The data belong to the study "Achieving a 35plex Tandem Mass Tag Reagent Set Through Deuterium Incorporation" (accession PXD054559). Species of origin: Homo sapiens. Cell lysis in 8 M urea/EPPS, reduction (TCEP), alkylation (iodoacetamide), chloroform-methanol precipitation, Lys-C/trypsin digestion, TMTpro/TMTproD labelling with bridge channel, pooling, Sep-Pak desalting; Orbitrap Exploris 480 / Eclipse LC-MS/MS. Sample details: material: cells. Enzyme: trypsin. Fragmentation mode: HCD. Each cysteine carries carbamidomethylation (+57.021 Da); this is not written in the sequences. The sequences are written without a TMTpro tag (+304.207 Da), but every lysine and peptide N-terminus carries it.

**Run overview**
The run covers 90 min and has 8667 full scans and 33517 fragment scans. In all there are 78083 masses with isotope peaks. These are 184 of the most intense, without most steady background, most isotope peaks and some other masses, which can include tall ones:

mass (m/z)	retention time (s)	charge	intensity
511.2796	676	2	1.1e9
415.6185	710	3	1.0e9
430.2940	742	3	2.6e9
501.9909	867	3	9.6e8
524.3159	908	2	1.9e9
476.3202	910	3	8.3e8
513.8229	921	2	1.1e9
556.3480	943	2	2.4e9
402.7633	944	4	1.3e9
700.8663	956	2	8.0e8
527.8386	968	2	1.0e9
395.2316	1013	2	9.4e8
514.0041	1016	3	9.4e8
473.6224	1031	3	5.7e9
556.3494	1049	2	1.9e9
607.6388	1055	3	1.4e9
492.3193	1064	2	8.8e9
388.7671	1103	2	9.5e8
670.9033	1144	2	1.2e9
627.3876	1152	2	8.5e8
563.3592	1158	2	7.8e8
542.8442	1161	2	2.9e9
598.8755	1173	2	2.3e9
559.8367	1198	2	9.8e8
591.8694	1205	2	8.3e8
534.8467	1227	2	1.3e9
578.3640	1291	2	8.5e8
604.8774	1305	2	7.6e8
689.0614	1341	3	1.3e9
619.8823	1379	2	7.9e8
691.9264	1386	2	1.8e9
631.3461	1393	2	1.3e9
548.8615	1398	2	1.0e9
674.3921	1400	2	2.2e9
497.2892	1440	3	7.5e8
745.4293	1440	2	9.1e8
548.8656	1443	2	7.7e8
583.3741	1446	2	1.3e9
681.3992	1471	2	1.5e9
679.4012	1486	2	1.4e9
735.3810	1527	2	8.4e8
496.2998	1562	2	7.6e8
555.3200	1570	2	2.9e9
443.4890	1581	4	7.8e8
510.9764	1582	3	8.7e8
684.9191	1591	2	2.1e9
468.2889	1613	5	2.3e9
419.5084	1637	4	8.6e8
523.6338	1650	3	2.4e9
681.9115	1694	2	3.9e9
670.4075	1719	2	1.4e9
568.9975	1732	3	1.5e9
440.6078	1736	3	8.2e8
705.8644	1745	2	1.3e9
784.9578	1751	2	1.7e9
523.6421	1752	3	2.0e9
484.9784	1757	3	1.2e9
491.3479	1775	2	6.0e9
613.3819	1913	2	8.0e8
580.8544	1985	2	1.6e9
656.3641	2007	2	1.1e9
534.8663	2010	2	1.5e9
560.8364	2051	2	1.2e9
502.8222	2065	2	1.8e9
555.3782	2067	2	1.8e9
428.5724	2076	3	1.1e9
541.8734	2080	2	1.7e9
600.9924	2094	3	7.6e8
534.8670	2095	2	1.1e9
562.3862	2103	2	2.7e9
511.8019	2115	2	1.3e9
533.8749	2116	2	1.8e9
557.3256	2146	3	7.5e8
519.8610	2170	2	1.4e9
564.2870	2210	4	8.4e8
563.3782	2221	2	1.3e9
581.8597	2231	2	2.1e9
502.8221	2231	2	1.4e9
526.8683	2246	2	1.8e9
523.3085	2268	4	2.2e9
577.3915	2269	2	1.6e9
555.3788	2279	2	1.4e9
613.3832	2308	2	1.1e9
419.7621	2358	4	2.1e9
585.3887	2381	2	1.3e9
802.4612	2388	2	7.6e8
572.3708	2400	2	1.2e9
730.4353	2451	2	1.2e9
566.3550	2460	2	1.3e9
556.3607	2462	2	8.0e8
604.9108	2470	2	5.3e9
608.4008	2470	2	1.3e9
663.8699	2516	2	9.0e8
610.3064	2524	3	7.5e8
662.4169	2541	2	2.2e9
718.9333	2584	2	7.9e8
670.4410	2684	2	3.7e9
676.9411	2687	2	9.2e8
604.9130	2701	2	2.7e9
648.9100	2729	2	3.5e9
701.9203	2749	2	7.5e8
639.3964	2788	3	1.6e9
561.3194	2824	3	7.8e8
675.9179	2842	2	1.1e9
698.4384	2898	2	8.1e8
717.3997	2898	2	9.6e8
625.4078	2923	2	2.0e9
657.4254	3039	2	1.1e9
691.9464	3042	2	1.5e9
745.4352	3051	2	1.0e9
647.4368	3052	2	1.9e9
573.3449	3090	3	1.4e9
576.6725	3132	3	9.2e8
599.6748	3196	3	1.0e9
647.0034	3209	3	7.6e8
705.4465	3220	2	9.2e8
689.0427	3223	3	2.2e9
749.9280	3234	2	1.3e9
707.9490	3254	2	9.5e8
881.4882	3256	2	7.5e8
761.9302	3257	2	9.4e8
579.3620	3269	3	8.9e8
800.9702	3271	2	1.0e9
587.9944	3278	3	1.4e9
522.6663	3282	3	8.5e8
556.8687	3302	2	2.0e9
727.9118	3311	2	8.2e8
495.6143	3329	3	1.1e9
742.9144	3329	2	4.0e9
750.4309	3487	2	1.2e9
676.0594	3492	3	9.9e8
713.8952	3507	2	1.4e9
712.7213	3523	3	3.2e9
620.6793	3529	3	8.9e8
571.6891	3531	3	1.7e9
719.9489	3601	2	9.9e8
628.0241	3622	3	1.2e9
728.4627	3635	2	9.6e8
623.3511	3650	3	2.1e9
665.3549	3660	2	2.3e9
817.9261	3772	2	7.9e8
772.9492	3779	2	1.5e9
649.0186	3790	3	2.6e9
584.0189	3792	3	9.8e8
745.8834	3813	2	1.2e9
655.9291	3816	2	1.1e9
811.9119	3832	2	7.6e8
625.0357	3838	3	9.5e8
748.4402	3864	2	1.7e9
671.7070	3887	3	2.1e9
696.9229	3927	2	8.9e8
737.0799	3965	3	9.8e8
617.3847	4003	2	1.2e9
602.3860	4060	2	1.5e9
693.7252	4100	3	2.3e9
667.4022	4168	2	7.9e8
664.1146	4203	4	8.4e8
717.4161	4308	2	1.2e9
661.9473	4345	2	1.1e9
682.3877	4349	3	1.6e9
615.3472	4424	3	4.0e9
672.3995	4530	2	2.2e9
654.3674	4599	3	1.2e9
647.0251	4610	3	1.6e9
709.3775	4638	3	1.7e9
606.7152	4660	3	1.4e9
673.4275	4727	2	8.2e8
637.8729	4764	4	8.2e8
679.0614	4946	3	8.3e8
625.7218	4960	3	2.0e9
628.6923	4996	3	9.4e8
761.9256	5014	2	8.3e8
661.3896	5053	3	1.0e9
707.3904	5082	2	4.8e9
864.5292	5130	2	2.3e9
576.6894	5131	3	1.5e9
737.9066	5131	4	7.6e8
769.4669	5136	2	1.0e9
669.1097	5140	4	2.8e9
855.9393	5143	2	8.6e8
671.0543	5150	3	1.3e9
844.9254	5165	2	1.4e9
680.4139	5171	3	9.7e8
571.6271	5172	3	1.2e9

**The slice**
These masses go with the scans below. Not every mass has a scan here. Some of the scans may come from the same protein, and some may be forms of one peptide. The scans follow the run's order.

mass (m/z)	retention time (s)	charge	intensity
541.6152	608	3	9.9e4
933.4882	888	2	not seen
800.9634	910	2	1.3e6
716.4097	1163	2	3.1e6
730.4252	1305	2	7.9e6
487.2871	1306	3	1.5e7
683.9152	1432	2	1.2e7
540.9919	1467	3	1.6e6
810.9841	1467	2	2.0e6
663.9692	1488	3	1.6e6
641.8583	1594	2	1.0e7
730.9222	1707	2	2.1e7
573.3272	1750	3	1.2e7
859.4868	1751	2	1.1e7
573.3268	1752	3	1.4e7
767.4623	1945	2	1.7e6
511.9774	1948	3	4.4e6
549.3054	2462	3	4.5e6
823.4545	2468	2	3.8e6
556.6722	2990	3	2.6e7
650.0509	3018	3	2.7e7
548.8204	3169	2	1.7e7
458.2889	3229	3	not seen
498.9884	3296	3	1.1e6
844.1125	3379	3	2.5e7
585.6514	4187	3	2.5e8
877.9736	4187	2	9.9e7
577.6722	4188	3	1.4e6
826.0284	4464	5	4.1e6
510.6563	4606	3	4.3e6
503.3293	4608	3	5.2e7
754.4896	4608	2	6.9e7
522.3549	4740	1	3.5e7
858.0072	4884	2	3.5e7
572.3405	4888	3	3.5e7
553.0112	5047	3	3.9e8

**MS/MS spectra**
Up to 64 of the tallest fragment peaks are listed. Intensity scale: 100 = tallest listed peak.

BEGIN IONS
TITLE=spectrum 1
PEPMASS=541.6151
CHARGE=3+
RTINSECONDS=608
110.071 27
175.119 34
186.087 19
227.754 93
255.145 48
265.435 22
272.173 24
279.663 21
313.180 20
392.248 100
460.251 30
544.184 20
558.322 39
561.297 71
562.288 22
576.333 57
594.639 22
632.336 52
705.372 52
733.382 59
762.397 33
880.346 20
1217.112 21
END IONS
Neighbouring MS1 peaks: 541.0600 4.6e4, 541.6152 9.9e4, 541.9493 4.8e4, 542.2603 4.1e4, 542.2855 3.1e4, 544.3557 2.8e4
ID: SPSEGQTATTSPR, probability 99%
Interpreted peaks: 175.119: y1; 272.173: y2; 460.251: y4; 561.297: y5; 632.336: y6; 733.382: y7; 392.248: b1; 576.333: b3; 705.372: b4; 762.397: b5; 255.145: y2-NH3; 558.322: b3-H2O; 186.087: GQ internal

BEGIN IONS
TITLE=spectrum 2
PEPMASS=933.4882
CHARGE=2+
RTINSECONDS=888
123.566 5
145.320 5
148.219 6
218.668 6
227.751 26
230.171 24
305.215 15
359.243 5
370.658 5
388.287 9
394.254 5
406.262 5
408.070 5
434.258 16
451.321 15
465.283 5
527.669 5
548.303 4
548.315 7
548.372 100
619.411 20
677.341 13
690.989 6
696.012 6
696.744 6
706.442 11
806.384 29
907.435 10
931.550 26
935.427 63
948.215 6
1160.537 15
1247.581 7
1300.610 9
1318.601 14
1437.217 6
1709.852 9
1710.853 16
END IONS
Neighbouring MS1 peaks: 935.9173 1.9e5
ID: ENEEEPQSAPK, probability 99%
Interpreted peaks: 451.321: y1; 548.372: y2; 619.411: y3; 706.442: y4; 931.550: y6; 434.258: b1; 548.303: b2; 677.341: b3; 806.384: b4; 935.427: b5; 1160.537: b7; 1247.581: b8; 1318.601: b9; 1300.610: b9-H2O; 406.262: a1; 907.435: a5; 305.215: whole tag

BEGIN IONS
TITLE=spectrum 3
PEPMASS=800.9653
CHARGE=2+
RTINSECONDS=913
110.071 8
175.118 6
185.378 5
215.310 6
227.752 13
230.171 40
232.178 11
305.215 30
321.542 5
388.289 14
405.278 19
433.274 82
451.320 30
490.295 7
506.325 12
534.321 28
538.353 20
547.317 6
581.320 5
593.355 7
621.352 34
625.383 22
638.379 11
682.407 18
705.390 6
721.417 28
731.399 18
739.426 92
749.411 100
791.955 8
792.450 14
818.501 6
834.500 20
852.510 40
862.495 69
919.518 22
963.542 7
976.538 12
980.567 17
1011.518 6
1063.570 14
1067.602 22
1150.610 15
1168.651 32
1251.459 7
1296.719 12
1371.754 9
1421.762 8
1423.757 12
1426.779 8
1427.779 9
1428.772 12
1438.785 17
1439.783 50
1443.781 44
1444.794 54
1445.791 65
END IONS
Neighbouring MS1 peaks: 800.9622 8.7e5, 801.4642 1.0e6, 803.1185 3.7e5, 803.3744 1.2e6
ID: QTSQIGGSSK, probability 99%
Interpreted peaks: 451.320: y1; 538.353: y2; 625.383: y3; 682.407: y4; 739.426: y5; 852.510: y6; 980.567: y7; 1067.602: y8; 1168.651: y9; 433.274: b1; 534.321: b2; 621.352: b3; 749.411: b4; 862.495: b5; 919.518: b6; 976.538: b7; 1063.570: b8; 1150.610: b9; 721.417: y5-H2O; 834.500: y6-H2O; 963.542: y7-NH3; 731.399: b4-H2O; 405.278: a1; 506.325: a2; 593.355: a3; 791.955: parent-H2O++; 792.450: parent-NH3++; 305.215: whole tag

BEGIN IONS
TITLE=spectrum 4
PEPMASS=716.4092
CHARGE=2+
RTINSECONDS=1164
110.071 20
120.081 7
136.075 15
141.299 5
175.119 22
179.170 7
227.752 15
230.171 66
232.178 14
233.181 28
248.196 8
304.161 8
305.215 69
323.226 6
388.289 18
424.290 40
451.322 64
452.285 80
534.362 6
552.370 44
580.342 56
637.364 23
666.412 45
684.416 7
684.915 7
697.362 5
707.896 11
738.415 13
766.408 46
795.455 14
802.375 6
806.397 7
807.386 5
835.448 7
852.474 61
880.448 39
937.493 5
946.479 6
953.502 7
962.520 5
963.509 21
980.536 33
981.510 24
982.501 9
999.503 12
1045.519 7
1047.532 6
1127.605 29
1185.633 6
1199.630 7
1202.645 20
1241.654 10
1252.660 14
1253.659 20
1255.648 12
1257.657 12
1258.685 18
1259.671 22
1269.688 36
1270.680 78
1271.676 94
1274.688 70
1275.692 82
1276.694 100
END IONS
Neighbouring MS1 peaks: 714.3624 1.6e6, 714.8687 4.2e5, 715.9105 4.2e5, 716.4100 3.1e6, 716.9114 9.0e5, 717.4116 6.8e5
ID: FQGENTK, probability 99%
Interpreted peaks: 451.322: y1; 552.370: y2; 666.412: y3; 795.455: y4; 852.474: y5; 980.536: y6; 452.285: b1; 580.342: b2; 637.364: b3; 766.408: b4; 880.448: b5; 534.362: y2-H2O; 835.448: y5-NH3; 962.520: y6-H2O; 963.509: y6-NH3; 424.290: a1; 738.415: a4; 707.896: parent-NH3++; 120.081: imm. F; 305.215: whole tag

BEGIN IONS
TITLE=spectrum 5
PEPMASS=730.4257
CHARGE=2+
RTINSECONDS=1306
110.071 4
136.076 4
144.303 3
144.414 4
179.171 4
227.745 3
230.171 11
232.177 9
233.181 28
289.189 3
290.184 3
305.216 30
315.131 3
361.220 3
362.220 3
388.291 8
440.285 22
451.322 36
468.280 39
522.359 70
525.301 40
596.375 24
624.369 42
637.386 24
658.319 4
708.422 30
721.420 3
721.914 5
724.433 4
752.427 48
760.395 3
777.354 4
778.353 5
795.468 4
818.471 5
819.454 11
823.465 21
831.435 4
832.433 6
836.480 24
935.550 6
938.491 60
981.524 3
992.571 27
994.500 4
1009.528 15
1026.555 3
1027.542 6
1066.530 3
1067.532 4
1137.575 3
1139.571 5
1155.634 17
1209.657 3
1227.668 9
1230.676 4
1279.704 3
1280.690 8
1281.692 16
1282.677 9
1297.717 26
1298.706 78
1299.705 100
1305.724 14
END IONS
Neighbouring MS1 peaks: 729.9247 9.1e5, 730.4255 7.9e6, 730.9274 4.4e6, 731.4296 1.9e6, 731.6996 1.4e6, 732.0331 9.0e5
ID: YGVQADAK, probability 99%
Interpreted peaks: 451.322: y1; 522.359: y2; 637.386: y3; 708.422: y4; 836.480: y5; 935.550: y6; 992.571: y7; 468.280: b1; 525.301: b2; 624.369: b3; 752.427: b4; 823.465: b5; 938.491: b6; 1009.528: b7; 818.471: y5-H2O; 819.454: y5-NH3; 440.285: a1; 596.375: a3; 724.433: a4; 795.468: a5; 721.420: parent-H2O++; 721.914: parent-NH3++; 315.131: QAD internal; 136.076: imm. Y; 305.216: whole tag

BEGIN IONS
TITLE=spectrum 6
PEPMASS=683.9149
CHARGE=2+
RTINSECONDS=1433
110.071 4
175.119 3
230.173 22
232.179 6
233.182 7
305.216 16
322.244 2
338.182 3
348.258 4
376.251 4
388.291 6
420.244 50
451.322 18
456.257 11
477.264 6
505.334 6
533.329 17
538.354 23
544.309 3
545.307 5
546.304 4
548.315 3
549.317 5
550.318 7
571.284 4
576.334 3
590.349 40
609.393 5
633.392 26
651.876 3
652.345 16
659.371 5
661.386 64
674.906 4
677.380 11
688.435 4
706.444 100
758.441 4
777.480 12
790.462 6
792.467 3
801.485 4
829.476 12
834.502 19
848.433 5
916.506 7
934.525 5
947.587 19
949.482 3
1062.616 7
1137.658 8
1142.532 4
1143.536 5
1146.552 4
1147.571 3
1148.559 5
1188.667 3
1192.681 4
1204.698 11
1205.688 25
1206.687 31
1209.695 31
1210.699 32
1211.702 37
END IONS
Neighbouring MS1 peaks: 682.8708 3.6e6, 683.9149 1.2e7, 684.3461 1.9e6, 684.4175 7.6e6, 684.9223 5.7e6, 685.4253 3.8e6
ID: DLGAPASK, probability 99%
Interpreted peaks: 451.322: y1; 538.354: y2; 609.393: y3; 706.444: y4; 777.480: y5; 834.502: y6; 947.587: y7; 420.244: b1; 533.329: b2; 590.349: b3; 661.386: b4; 758.441: b5; 829.476: b6; 916.506: b7; 688.435: y4-H2O; 505.334: a2; 633.392: a4; 801.485: a6; 674.906: parent-H2O++; 305.216: whole tag

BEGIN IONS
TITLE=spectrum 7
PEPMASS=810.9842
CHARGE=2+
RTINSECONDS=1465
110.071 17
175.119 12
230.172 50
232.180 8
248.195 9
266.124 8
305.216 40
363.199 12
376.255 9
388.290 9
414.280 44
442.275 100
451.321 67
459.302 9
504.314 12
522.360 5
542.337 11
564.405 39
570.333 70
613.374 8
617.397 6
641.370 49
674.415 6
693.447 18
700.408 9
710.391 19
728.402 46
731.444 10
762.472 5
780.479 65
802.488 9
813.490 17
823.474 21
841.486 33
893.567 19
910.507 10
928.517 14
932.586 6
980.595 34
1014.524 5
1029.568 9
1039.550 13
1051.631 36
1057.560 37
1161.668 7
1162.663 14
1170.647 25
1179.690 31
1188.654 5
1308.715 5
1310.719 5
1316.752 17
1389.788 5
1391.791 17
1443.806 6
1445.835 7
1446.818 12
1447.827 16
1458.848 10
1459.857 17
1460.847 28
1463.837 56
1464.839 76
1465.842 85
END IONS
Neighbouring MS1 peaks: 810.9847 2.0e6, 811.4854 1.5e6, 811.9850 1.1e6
ID: HQASISELK, probability 99%
Interpreted peaks: 451.321: y1; 564.405: y2; 693.447: y3; 780.479: y4; 893.567: y5; 980.595: y6; 1051.631: y7; 1179.690: y8; 442.275: b1; 570.333: b2; 641.370: b3; 728.402: b4; 841.486: b5; 928.517: b6; 1057.560: b7; 1170.647: b8; 762.472: y4-H2O; 1162.663: y8-NH3; 710.391: b4-H2O; 823.474: b5-H2O; 910.507: b6-H2O; 1039.550: b7-H2O; 414.280: a1; 542.337: a2; 613.374: a3; 700.408: a4; 813.490: a5; 1029.568: a7; 110.071: imm. H; 305.216: whole tag

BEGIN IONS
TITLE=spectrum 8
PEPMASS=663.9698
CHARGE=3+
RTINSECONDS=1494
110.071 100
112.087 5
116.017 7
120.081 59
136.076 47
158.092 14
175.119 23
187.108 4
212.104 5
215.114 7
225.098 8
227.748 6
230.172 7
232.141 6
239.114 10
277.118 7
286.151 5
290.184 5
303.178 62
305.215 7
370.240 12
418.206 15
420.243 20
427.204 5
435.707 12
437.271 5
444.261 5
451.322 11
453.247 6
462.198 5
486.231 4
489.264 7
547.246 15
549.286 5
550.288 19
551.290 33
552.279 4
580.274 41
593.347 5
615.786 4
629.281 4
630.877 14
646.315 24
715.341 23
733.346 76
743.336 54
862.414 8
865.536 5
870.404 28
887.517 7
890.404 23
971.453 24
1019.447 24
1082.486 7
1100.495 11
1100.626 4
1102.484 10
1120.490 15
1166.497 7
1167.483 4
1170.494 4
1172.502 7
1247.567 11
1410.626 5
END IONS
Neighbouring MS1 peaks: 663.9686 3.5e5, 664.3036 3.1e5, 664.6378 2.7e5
ID: DCYFETHSVEDAGR, probability 99%
Interpreted peaks: 175.119: y1; 232.141: y2; 303.178: y3; 418.206: y4; 547.246: y5; 646.315: y6; 733.346: y7; 870.404: y8; 435.707: y8++; 971.453: y9; 486.231: y9++; 1100.495: y10; 1247.567: y11; 1410.626: y12; 420.243: b1; 580.274: b2; 743.336: b3; 890.404: b4; 1019.447: b5; 1120.490: b6; 629.281: b7++; 158.092: y1-NH3; 215.114: y2-NH3; 286.151: y3-NH3; 1082.486: y10-H2O; 1102.484: b6-H2O; 552.279: a2; 715.341: a3; 862.414: a4; 187.108: SV internal; 225.098: HS internal; 239.114: TH internal; 277.118: FE internal; 110.071: imm. H; 112.087: imm. R-NH3; 120.081: imm. F; 136.076: imm. Y; 305.215: whole tag

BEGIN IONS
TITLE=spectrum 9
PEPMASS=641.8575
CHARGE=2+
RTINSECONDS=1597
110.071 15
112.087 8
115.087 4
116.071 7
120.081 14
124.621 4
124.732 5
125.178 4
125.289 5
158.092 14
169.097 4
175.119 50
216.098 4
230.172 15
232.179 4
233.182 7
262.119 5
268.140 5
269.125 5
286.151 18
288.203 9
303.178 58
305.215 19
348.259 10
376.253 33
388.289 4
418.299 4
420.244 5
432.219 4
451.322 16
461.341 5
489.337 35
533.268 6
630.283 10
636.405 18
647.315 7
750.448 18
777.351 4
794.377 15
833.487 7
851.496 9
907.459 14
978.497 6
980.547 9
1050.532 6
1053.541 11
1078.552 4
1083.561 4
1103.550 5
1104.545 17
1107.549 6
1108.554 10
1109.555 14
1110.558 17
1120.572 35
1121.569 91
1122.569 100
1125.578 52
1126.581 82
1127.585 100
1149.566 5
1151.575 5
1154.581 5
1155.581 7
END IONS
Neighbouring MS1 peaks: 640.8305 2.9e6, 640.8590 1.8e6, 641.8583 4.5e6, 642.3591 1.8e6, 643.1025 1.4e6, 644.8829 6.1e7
ID: AIFNTEQR, probability 85%; alternatively ALFNTEQR, probability 10%
Interpreted peaks, assuming the first: 175.119: y1; 303.178: y2; 432.219: y3; 533.268: y4; 647.315: y5; 794.377: y6; 907.459: y7; 376.253: b1; 489.337: b2; 636.405: b3; 750.448: b4; 851.496: b5; 980.547: b6; 158.092: y1-NH3; 286.151: y2-NH3; 630.283: y5-NH3; 777.351: y6-NH3; 833.487: b5-H2O; 348.259: a1; 461.341: a2; 112.087: imm. R-NH3; 120.081: imm. F; 305.215: whole tag

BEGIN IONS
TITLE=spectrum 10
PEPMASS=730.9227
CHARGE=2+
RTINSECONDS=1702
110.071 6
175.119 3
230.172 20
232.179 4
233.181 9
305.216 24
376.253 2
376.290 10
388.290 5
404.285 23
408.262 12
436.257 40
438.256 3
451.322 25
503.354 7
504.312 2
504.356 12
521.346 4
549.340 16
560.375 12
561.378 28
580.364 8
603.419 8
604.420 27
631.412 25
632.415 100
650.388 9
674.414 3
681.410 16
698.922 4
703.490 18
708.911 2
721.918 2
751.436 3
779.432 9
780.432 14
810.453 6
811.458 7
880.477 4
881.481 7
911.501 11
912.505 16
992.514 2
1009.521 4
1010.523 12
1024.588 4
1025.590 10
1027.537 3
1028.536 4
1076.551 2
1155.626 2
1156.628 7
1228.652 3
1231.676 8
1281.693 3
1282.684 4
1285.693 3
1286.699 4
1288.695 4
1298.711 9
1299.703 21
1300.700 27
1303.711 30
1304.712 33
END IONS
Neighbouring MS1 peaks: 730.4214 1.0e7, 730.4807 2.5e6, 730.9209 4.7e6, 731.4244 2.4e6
ID: MITETEK as its M+1 isotope, probability 99%
Interpreted peaks: 451.322: y1; 580.364: y2; 681.410: y3; 810.453: y4; 911.501: y5; 1024.588: y6; 436.257: b1; 549.340: b2; 650.388: b3; 779.432: b4; 880.477: b5; 1009.521: b6; 408.262: a1; 521.346: a2; 751.436: a4; 305.216: whole tag; 780.432: b4 13C; 811.458: y4 13C; 881.481: b5 13C; 912.505: y5 13C; 1010.523: b6 13C; 1025.590: y6 13C

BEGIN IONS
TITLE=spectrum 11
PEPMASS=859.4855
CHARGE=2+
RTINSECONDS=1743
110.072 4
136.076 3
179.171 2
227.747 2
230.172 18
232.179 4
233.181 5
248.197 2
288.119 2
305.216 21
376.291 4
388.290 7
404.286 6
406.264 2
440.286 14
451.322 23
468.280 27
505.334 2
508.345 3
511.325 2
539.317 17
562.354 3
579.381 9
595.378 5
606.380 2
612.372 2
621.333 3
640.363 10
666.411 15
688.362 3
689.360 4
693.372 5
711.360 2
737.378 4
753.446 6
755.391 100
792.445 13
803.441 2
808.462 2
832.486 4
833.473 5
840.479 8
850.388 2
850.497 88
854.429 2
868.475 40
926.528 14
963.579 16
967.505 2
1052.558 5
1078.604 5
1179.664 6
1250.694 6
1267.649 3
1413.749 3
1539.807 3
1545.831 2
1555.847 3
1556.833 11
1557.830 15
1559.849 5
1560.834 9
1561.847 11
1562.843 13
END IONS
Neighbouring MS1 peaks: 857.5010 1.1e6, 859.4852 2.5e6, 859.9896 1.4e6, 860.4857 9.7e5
ID: YATDIPSSQK, probability 99%
Interpreted peaks: 451.322: y1; 579.381: y2; 666.411: y3; 753.446: y4; 850.497: y5; 963.579: y6; 1078.604: y7; 1179.664: y8; 1250.694: y9; 468.280: b1; 539.317: b2; 640.363: b3; 755.391: b4; 868.475: b5; 1052.558: b7; 1267.649: b9; 562.354: y2-NH3; 832.486: y5-H2O; 833.473: y5-NH3; 737.378: b4-H2O; 440.286: a1; 511.325: a2; 612.372: a3; 840.479: a5; 288.119: ATD internal; 136.076: imm. Y; 305.216: whole tag

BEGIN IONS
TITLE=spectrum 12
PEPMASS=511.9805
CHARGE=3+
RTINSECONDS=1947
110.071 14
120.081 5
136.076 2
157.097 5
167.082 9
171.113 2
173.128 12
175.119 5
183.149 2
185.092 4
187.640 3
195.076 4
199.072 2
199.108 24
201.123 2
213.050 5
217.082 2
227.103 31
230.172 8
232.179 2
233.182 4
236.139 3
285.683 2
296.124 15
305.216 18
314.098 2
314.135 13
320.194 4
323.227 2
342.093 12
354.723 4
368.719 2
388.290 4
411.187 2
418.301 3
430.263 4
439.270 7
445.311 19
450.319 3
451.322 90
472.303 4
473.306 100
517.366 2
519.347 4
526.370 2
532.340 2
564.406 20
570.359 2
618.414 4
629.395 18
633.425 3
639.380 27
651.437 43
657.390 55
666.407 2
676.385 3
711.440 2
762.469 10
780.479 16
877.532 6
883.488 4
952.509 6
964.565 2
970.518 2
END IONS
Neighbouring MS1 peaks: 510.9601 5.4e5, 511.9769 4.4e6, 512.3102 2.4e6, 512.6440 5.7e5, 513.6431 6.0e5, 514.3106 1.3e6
ID: PAPSPESIK, probability 90%
Interpreted peaks: 451.322: y1; 564.406: y2; 651.437: y3; 780.479: y4; 877.532: y5; 439.270: y5++; 964.565: y6; 473.306: b2; 570.359: b3; 657.390: b4; 883.488: b6; 970.518: b7; 633.425: y3-H2O; 762.469: y4-H2O; 430.263: y5-H2O++; 639.380: b4-H2O; 952.509: b7-H2O; 445.311: a2; 629.395: a4; 157.097: PS-CO internal; 167.082: PS-H2O internal; 173.128: SI-CO internal; 185.092: PS internal; 199.072: ES-H2O internal; 199.108: PE-CO internal; 201.123: SI internal; 217.082: ES internal; 227.103: PE internal; 296.124: SPE-H2O internal; 314.135: SPE internal; 411.187: PSPE internal; 305.216: whole tag

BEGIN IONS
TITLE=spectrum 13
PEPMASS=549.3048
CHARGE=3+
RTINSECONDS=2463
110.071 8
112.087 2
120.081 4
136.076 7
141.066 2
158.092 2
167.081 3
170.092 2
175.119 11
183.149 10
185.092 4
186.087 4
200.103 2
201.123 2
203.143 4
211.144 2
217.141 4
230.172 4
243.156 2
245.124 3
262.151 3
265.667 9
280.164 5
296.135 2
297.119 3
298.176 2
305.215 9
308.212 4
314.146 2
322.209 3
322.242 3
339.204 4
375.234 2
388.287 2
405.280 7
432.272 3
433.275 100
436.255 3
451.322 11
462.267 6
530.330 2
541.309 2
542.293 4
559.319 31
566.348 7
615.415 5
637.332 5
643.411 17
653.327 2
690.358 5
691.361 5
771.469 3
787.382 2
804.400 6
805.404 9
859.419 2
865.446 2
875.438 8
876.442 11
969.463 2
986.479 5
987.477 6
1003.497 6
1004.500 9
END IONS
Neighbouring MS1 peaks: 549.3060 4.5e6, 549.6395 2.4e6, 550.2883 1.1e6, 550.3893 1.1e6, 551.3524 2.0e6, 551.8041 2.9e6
ID: QPLQANMPSISR, probability 99%
Interpreted peaks: 175.119: y1; 262.151: y2; 375.234: y3; 462.267: y4; 559.319: y5; 280.164: y5++; 690.358: y6; 804.400: y7; 875.438: y8; 1003.497: y9; 433.275: b1; 530.330: b2; 643.411: b3; 771.469: b4; 158.092: y1-NH3; 245.124: y2-NH3; 541.309: y5-H2O; 542.293: y5-NH3; 787.382: y7-NH3; 986.479: y9-NH3; 405.280: a1; 615.415: a3; 167.081: PS-H2O internal; 183.149: PL-CO internal; 185.092: PS internal; 186.087: AN internal; 200.103: QA internal; 201.123: SI internal; 211.144: PL internal; 298.176: PSI internal; 314.146: QAN internal; 339.204: PLQ internal; 112.087: imm. R-NH3; 305.215: whole tag; 987.477: y9-NH3 13C

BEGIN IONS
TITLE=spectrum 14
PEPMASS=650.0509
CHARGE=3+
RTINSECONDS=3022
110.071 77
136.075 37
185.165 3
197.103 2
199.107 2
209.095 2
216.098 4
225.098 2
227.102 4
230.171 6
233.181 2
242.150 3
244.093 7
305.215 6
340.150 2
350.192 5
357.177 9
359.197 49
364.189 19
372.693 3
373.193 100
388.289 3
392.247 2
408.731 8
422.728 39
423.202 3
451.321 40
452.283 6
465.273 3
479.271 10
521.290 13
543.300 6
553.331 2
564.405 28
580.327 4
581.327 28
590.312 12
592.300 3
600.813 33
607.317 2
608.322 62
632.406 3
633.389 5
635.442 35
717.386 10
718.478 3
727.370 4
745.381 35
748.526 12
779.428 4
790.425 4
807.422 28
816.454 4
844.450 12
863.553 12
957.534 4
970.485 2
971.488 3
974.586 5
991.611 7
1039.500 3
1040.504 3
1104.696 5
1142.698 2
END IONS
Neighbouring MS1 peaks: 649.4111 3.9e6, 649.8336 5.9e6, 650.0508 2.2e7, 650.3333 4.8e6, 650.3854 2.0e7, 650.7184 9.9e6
ID: SESHVIQDIALK, probability 99%
Interpreted peaks: 451.321: y1; 564.405: y2; 635.442: y3; 748.526: y4; 863.553: y5; 991.611: y6; 1104.696: y7; 392.247: b1; 521.290: b2; 608.322: b3; 745.381: b4; 373.193: b4++; 844.450: b5; 422.728: b5++; 957.534: b6; 479.271: b6++; 543.300: b7++; 600.813: b8++; 974.586: y6-NH3; 590.312: b3-H2O; 727.370: b4-H2O; 364.189: b4-H2O++; 592.300: b8-NH3++; 580.327: a3; 717.386: a4; 816.454: a5; 197.103: SH-CO internal; 216.098: QD-CO internal; 225.098: SH internal; 242.150: IQ internal; 244.093: QD internal; 357.177: IQD internal; 110.071: imm. H; 305.215: whole tag

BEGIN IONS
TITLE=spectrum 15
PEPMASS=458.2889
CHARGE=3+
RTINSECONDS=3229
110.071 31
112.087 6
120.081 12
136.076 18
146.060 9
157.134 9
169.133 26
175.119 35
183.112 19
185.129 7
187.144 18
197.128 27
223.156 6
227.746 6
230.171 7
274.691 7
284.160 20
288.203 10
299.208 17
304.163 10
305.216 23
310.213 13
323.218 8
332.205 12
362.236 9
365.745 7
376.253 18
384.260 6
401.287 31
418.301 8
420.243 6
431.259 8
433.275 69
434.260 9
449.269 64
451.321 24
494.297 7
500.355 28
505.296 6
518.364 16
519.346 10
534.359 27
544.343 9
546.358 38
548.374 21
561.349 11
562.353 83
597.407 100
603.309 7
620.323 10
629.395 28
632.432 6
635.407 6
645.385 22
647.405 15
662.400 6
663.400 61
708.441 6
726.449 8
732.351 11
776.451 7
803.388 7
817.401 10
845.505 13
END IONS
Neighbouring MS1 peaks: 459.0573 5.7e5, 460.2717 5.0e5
ID: AGLTEPVLIR, probability 99%
Interpreted peaks: 175.119: y1; 288.203: y2; 401.287: y3; 500.355: y4; 597.407: y5; 299.208: y5++; 726.449: y6; 376.253: b1; 433.275: b2; 546.358: b3; 647.405: b4; 776.451: b5; 384.260: y3-NH3; 708.441: y6-H2O; 629.395: b4-H2O; 518.364: a3; 310.213: PVL internal; 112.087: imm. R-NH3; 305.216: whole tag

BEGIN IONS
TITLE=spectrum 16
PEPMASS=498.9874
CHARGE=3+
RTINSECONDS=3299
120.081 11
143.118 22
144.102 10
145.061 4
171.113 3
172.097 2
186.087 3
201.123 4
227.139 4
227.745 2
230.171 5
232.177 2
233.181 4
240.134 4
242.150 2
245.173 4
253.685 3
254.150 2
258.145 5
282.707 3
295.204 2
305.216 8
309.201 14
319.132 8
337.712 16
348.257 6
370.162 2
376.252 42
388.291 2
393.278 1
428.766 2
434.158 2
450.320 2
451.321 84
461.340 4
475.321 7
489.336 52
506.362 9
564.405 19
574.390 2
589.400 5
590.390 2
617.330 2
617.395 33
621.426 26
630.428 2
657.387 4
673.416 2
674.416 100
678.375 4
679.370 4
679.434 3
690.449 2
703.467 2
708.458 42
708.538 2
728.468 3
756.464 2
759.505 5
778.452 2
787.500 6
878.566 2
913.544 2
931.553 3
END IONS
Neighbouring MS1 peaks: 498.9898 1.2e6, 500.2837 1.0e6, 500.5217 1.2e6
ID: ALQGISGLK, probability 99%
Interpreted peaks: 451.321: y1; 564.405: y2; 282.707: y2++; 621.426: y3; 708.458: y4; 878.566: y6; 376.252: b1; 489.336: b2; 617.395: b3; 674.416: b4; 787.500: b5; 931.553: b7; 690.449: y4-H2O; 657.387: b4-NH3; 913.544: b7-H2O; 348.257: a1; 461.340: a2; 589.400: a3; 759.505: a5; 143.118: GI-CO internal; 145.061: SG internal; 171.113: GI internal; 186.087: QG internal; 201.123: IS internal; 240.134: GIS-H2O internal; 242.150: LQ internal; 258.145: GIS internal; 305.216: whole tag

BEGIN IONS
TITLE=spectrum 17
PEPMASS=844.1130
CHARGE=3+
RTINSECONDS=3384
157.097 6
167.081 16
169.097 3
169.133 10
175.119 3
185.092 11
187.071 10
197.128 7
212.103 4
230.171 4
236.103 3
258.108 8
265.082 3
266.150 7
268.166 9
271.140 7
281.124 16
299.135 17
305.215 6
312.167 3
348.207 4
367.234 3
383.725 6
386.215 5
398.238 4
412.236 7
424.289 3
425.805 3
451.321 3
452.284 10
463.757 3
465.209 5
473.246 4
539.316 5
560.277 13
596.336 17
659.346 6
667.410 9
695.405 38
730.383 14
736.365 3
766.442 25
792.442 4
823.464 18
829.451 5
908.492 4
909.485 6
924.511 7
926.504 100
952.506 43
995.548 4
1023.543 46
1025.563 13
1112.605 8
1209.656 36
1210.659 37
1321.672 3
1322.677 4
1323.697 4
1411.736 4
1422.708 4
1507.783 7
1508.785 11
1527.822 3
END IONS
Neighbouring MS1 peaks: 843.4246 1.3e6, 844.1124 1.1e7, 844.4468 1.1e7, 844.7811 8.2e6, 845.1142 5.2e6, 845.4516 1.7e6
ID: FSGVAGEAPSNPSVPVAVSSGPGR, probability 99%
Interpreted peaks: 175.119: y1; 386.215: y4; 473.246: y5; 560.277: y6; 659.346: y7; 730.383: y8; 829.451: y9; 926.504: y10; 463.757: y10++; 1112.605: y12; 1209.656: y13; 1323.697: y14; 1507.783: y16; 452.284: b1; 539.316: b2; 596.336: b3; 695.405: b4; 766.442: b5; 823.464: b6; 952.506: b7; 1023.543: b8; 1321.672: b11; 312.167: y3-NH3; 908.492: y10-H2O; 909.485: y10-NH3; 424.289: a1; 667.410: a4; 924.511: a7; 995.548: a8; 157.097: GV internal; 167.081: PS-H2O internal; 169.097: AP internal; 169.133: VP-CO internal; 185.092: PS internal; 187.071: GE internal; 197.128: VP internal; 212.103: NP internal; 258.108: AGE internal; 268.166: PVA internal; 281.124: PSN-H2O internal; 299.135: PSN internal; 367.234: VPVA internal; 305.215: whole tag; 1210.659: y13 13C; 1322.677: b11 13C; 1508.785: y16 13C

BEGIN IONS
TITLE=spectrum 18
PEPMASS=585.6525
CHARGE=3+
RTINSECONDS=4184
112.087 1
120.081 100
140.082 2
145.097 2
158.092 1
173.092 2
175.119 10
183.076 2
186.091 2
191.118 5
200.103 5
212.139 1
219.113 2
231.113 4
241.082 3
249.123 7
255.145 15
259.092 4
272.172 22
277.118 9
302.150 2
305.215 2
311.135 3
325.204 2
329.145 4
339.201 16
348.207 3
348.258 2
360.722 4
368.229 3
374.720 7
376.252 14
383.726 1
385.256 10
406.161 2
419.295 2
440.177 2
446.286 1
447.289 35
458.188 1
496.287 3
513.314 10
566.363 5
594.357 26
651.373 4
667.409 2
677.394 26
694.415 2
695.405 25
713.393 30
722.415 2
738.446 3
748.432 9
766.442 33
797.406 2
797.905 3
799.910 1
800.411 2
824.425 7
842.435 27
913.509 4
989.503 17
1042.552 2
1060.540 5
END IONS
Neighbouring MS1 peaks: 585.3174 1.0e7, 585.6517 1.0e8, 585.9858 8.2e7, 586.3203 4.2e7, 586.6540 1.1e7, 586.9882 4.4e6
ID: AAFTAFEEAQLPR, probability 99%
Interpreted peaks: 175.119: y1; 272.172: y2; 385.256: y3; 513.314: y4; 713.393: y6; 842.435: y7; 989.503: y8; 1060.540: y9; 376.252: b1; 447.289: b2; 594.357: b3; 695.405: b4; 766.442: b5; 913.509: b6; 1042.552: b7; 158.092: y1-NH3; 255.145: y2-NH3; 368.229: y3-NH3; 496.287: y4-NH3; 824.425: y7-H2O; 677.394: b4-H2O; 748.432: b5-H2O; 348.258: a1; 419.295: a2; 566.363: a3; 667.409: a4; 738.446: a5; 145.097: TA-CO internal; 173.092: TA internal; 191.118: AF-CO internal; 200.103: AQ internal; 219.113: AF internal; 231.113: FT-H2O internal; 241.082: EE-H2O internal; 249.123: FT internal; 259.092: EE internal; 277.118: FE internal; 311.135: EAQ-H2O internal; 329.145: EAQ internal; 339.201: QLP internal; 406.161: FEE internal; 458.188: EEAQ internal; 112.087: imm. R-NH3; 120.081: imm. F; 305.215: whole tag

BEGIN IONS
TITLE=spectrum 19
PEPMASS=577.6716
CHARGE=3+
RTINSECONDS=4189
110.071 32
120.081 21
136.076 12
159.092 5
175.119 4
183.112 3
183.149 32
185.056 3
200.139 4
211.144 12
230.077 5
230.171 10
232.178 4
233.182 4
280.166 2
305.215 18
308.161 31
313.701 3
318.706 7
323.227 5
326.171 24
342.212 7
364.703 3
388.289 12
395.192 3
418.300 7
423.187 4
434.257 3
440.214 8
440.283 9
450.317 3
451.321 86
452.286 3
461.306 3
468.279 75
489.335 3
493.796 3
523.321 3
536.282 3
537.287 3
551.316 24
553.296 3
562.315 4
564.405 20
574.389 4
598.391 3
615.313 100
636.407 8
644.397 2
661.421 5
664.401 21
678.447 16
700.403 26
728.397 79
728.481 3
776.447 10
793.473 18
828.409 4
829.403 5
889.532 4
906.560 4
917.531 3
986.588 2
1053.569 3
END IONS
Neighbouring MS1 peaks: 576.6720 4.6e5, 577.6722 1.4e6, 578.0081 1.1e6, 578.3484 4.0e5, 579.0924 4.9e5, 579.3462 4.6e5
ID: YM(ox)LPLDNLK, probability 99%
Interpreted peaks: 451.321: y1; 564.405: y2; 678.447: y3; 793.473: y4; 906.560: y5; 468.279: b1; 615.313: b2; 728.397: b3; 1053.569: b6; 661.421: y3-NH3; 776.447: y4-NH3; 889.532: y5-NH3; 986.588: y6-NH3; 493.796: y6-NH3++; 551.316: b2-CH4SO; 664.401: b3-CH4SO; 440.283: a1; 700.403: a3; 183.149: LP-CO internal; 211.144: LP internal; 230.077: DN internal; 326.171: PLD internal; 440.214: PLDN internal; 553.296: PLDNL internal; 136.076: imm. Y; 305.215: whole tag

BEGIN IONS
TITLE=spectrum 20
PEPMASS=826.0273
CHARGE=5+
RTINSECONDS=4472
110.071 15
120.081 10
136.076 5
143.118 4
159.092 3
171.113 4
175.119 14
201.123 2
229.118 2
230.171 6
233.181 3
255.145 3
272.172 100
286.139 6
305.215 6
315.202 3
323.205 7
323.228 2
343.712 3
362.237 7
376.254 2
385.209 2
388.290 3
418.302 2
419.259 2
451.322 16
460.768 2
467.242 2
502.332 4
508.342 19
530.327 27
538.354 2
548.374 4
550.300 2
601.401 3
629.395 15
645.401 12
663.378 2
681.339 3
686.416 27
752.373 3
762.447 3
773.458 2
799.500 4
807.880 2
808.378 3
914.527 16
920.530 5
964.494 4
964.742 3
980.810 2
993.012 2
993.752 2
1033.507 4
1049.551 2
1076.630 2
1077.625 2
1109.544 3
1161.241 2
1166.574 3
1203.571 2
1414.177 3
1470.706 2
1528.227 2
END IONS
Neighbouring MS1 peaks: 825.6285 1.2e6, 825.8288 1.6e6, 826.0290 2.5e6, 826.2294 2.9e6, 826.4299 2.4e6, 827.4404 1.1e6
ID: SRPQFRGDIHGRNLSNEEM(ox)IQAADELEEMK as its M+1 isotope, probability 30%; alternatively SRPQFRGDIHGRNLSNEEMIQAADELEEM(ox)K as its M+1 isotope, probability 25%
Interpreted peaks, assuming the first: 451.322: y1; 645.401: b3; 323.205: b3++; 773.458: b4; 920.530: b5; 460.768: b5++; 1076.630: b6; 286.139: GDI internal; 110.071: imm. H; 120.081: imm. F; 305.215: whole tag; 1077.625: b6 13C

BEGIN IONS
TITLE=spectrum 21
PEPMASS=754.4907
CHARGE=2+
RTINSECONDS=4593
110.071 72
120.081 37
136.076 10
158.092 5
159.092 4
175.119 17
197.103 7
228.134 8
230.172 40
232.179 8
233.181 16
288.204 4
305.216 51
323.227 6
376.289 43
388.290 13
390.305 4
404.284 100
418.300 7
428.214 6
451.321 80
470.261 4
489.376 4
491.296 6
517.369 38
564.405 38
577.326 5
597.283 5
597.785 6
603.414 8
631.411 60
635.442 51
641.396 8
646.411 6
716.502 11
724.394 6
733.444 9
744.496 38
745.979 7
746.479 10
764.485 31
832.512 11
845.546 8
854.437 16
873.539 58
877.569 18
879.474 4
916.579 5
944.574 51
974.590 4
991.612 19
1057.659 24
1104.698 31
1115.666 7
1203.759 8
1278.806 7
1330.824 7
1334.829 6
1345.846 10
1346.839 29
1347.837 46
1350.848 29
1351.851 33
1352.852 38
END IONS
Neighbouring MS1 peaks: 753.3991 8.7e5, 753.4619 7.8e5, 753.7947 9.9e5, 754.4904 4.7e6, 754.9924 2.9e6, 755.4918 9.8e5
ID: VLNLEALK, probability 99%
Interpreted peaks: 451.321: y1; 564.405: y2; 635.442: y3; 764.485: y4; 877.569: y5; 991.612: y6; 1104.698: y7; 404.284: b1; 517.369: b2; 631.411: b3; 744.496: b4; 873.539: b5; 944.574: b6; 1057.659: b7; 746.479: y4-H2O; 974.590: y6-NH3; 376.289: a1; 489.376: a2; 603.414: a3; 716.502: a4; 845.546: a5; 916.579: a6; 745.979: parent-NH3++; 228.134: LN internal; 428.214: NLEA internal; 470.261: LNLE internal; 305.216: whole tag

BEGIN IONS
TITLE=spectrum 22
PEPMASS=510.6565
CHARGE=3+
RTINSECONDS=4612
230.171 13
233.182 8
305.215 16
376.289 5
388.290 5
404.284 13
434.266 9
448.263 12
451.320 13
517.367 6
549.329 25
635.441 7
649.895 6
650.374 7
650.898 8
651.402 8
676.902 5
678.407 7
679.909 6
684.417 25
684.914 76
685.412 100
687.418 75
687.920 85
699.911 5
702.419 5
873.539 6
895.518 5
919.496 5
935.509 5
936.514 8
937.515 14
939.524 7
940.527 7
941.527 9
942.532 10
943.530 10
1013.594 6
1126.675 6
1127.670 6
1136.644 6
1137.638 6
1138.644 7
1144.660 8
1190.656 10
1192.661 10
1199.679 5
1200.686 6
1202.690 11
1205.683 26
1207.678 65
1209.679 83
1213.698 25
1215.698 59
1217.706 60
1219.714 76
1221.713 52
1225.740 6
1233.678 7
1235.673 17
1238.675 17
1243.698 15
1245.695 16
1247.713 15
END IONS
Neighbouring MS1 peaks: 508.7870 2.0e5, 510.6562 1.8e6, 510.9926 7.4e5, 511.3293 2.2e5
ID: VLNLEALK with a sodium ion in place of a proton (+21.982 Da); the site is not settled, probability 25%
Interpreted peaks: 451.320: y1; 635.441: y3; 1013.594: y6; 1126.675: y7; 404.284: b1; 517.367: b2; 895.518: b5; 376.289: a1; 305.215: whole tag; 1127.670: y7 13C

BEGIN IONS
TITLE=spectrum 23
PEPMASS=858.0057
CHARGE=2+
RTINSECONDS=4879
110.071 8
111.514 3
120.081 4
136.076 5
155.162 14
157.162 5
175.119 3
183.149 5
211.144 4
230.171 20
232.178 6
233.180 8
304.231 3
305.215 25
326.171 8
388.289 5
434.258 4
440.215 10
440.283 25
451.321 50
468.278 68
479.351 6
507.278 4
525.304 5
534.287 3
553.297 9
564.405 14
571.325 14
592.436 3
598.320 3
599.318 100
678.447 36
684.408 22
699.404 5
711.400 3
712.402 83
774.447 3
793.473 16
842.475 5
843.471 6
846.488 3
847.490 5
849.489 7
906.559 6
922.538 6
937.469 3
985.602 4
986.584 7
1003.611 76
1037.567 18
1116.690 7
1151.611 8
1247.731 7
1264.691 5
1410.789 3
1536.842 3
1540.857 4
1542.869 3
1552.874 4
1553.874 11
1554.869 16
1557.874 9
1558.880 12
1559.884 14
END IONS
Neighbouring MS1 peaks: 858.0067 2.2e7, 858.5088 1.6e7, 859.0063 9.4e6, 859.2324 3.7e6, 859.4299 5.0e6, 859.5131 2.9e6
Compared with scan 19, this peptide measures about 16.00 Da lighter. Shared peaks include that scan's b1, y1, y2, y3, y4 and y5. Shifted by that mass: scan 19's b2 to 599.318, b3 to 712.402, b6 to 1037.567.
ID: YMLPLDNLK, probability 99%
Interpreted peaks: 451.321: y1; 564.405: y2; 678.447: y3; 793.473: y4; 906.559: y5; 1003.611: y6; 1116.690: y7; 1247.731: y8; 468.278: b1; 599.318: b2; 712.402: b3; 922.538: b5; 1037.567: b6; 1151.611: b7; 1264.691: b8; 985.602: y6-H2O; 986.584: y6-NH3; 440.283: a1; 571.325: a2; 684.408: a3; 849.489: parent-NH3++; 183.149: LP-CO internal; 211.144: LP internal; 326.171: PLD internal; 440.215: PLDN internal; 553.297: PLDNL internal; 136.076: imm. Y; 305.215: whole tag

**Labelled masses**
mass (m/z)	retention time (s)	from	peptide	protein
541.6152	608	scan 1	SPSEGQTATTSPR	APC
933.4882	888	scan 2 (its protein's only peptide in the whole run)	ENEEEPQSAPK	TCEAL1 (rests on one peptide)
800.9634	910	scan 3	QTSQIGGSSK	APC
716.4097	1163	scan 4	FQGENTK	CCDC124
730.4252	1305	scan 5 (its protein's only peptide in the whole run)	YGVQADAK	FERMT1 (rests on one peptide)
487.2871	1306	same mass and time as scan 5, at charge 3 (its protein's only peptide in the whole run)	YGVQADAK	FERMT1 (rests on one peptide)
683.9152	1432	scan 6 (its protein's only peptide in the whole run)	DLGAPASK	CBX2 (rests on one peptide)
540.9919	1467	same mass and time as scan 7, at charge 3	HQASISELK	EPB41L2
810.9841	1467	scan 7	HQASISELK	EPB41L2
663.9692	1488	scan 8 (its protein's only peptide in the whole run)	DCYFETHSVEDAGR	TTC5 (rests on one peptide)
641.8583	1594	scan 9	AIFNTEQR	DNM2 (or a close relative)
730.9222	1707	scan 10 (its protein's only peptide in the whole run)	MITETEK as its M+1 isotope	FHOD1 (rests on one peptide)
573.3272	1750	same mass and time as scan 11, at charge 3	YATDIPSSQK	APC
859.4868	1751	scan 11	YATDIPSSQK	APC
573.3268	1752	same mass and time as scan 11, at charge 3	YATDIPSSQK	APC
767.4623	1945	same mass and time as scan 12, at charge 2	PAPSPESIK	DDX54
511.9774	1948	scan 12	PAPSPESIK	DDX54
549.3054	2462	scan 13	QPLQANMPSISR	APC
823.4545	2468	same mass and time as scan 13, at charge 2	QPLQANMPSISR	APC
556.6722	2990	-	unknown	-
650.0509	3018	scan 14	SESHVIQDIALK	DENND10
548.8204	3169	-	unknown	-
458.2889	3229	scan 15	AGLTEPVLIR	DDX54
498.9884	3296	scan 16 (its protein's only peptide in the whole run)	ALQGISGLK	SPTLC1 (rests on one peptide)
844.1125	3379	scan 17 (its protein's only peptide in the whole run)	FSGVAGEAPSNPSVPVAVSSGPGR	FHOD1 (rests on one peptide)
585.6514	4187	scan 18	AAFTAFEEAQLPR	CCDC124
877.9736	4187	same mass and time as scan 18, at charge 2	AAFTAFEEAQLPR	CCDC124
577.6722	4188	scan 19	YM(ox)LPLDNLK	DNM2 (or a close relative)
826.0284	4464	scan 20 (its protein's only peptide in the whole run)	SRPQFRGDIHGRNLSNEEM(ox)IQAADELEEMK as its M+1 isotope (only a guess)	TCEAL1, if the peptide is right (rests on one peptide)
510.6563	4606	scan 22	VLNLEALK plus a sodium ion in place of a proton (+21.982 Da), site not determined (only a guess)	DENND10 (or a close relative), if the peptide is right
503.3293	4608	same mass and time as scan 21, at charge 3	VLNLEALK	DENND10 (or a close relative)
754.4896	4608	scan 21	VLNLEALK	DENND10 (or a close relative)
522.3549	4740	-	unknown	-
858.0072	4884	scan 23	YMLPLDNLK	DNM2 (or a close relative)
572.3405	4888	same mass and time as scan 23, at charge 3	YMLPLDNLK	DNM2 (or a close relative)
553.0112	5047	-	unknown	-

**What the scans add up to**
- Scans 1, 3, 11 and 13: 4 peptides of Adenomatous polyposis coli protein (APC, P25054). These scans cover residues 1183-1192, 2215-2226, 2260-2272 and 2288-2297 of its 2843 residues.
- Scans 4 and 18: 2 peptides of Coiled-coil domain-containing protein 124 (CCDC124, Q96CT7). These scans cover residues 5-11 and 171-183 of its 223 residues.
- Scans 9, 19 and 23: 2 peptides of Dynamin-2 (DNM2, P50570). These scans cover residues 563-571 and 587-594 of its 870 residues. Each could also come from a close relative.
- Scans 10 and 17: 2 peptides of FH1/FH2 domain-containing protein 1 (FHOD1, Q9Y613). These scans cover residues 1014-1044 of its 1164 residues.
- Scans 12 and 15: 2 peptides of ATP-dependent RNA helicase DDX54 (DDX54, Q8TDD1). These scans cover residues 291-300 and 524-532 of its 881 residues.
- Scans 14 and 21: 2 peptides of DENN domain-containing protein 10 (DENND10, Q8TCE6). These scans cover residues 293-304 and 326-333 of its 357 residues. 1 of the peptides could also come from a close relative. Scan 22 may belong here too.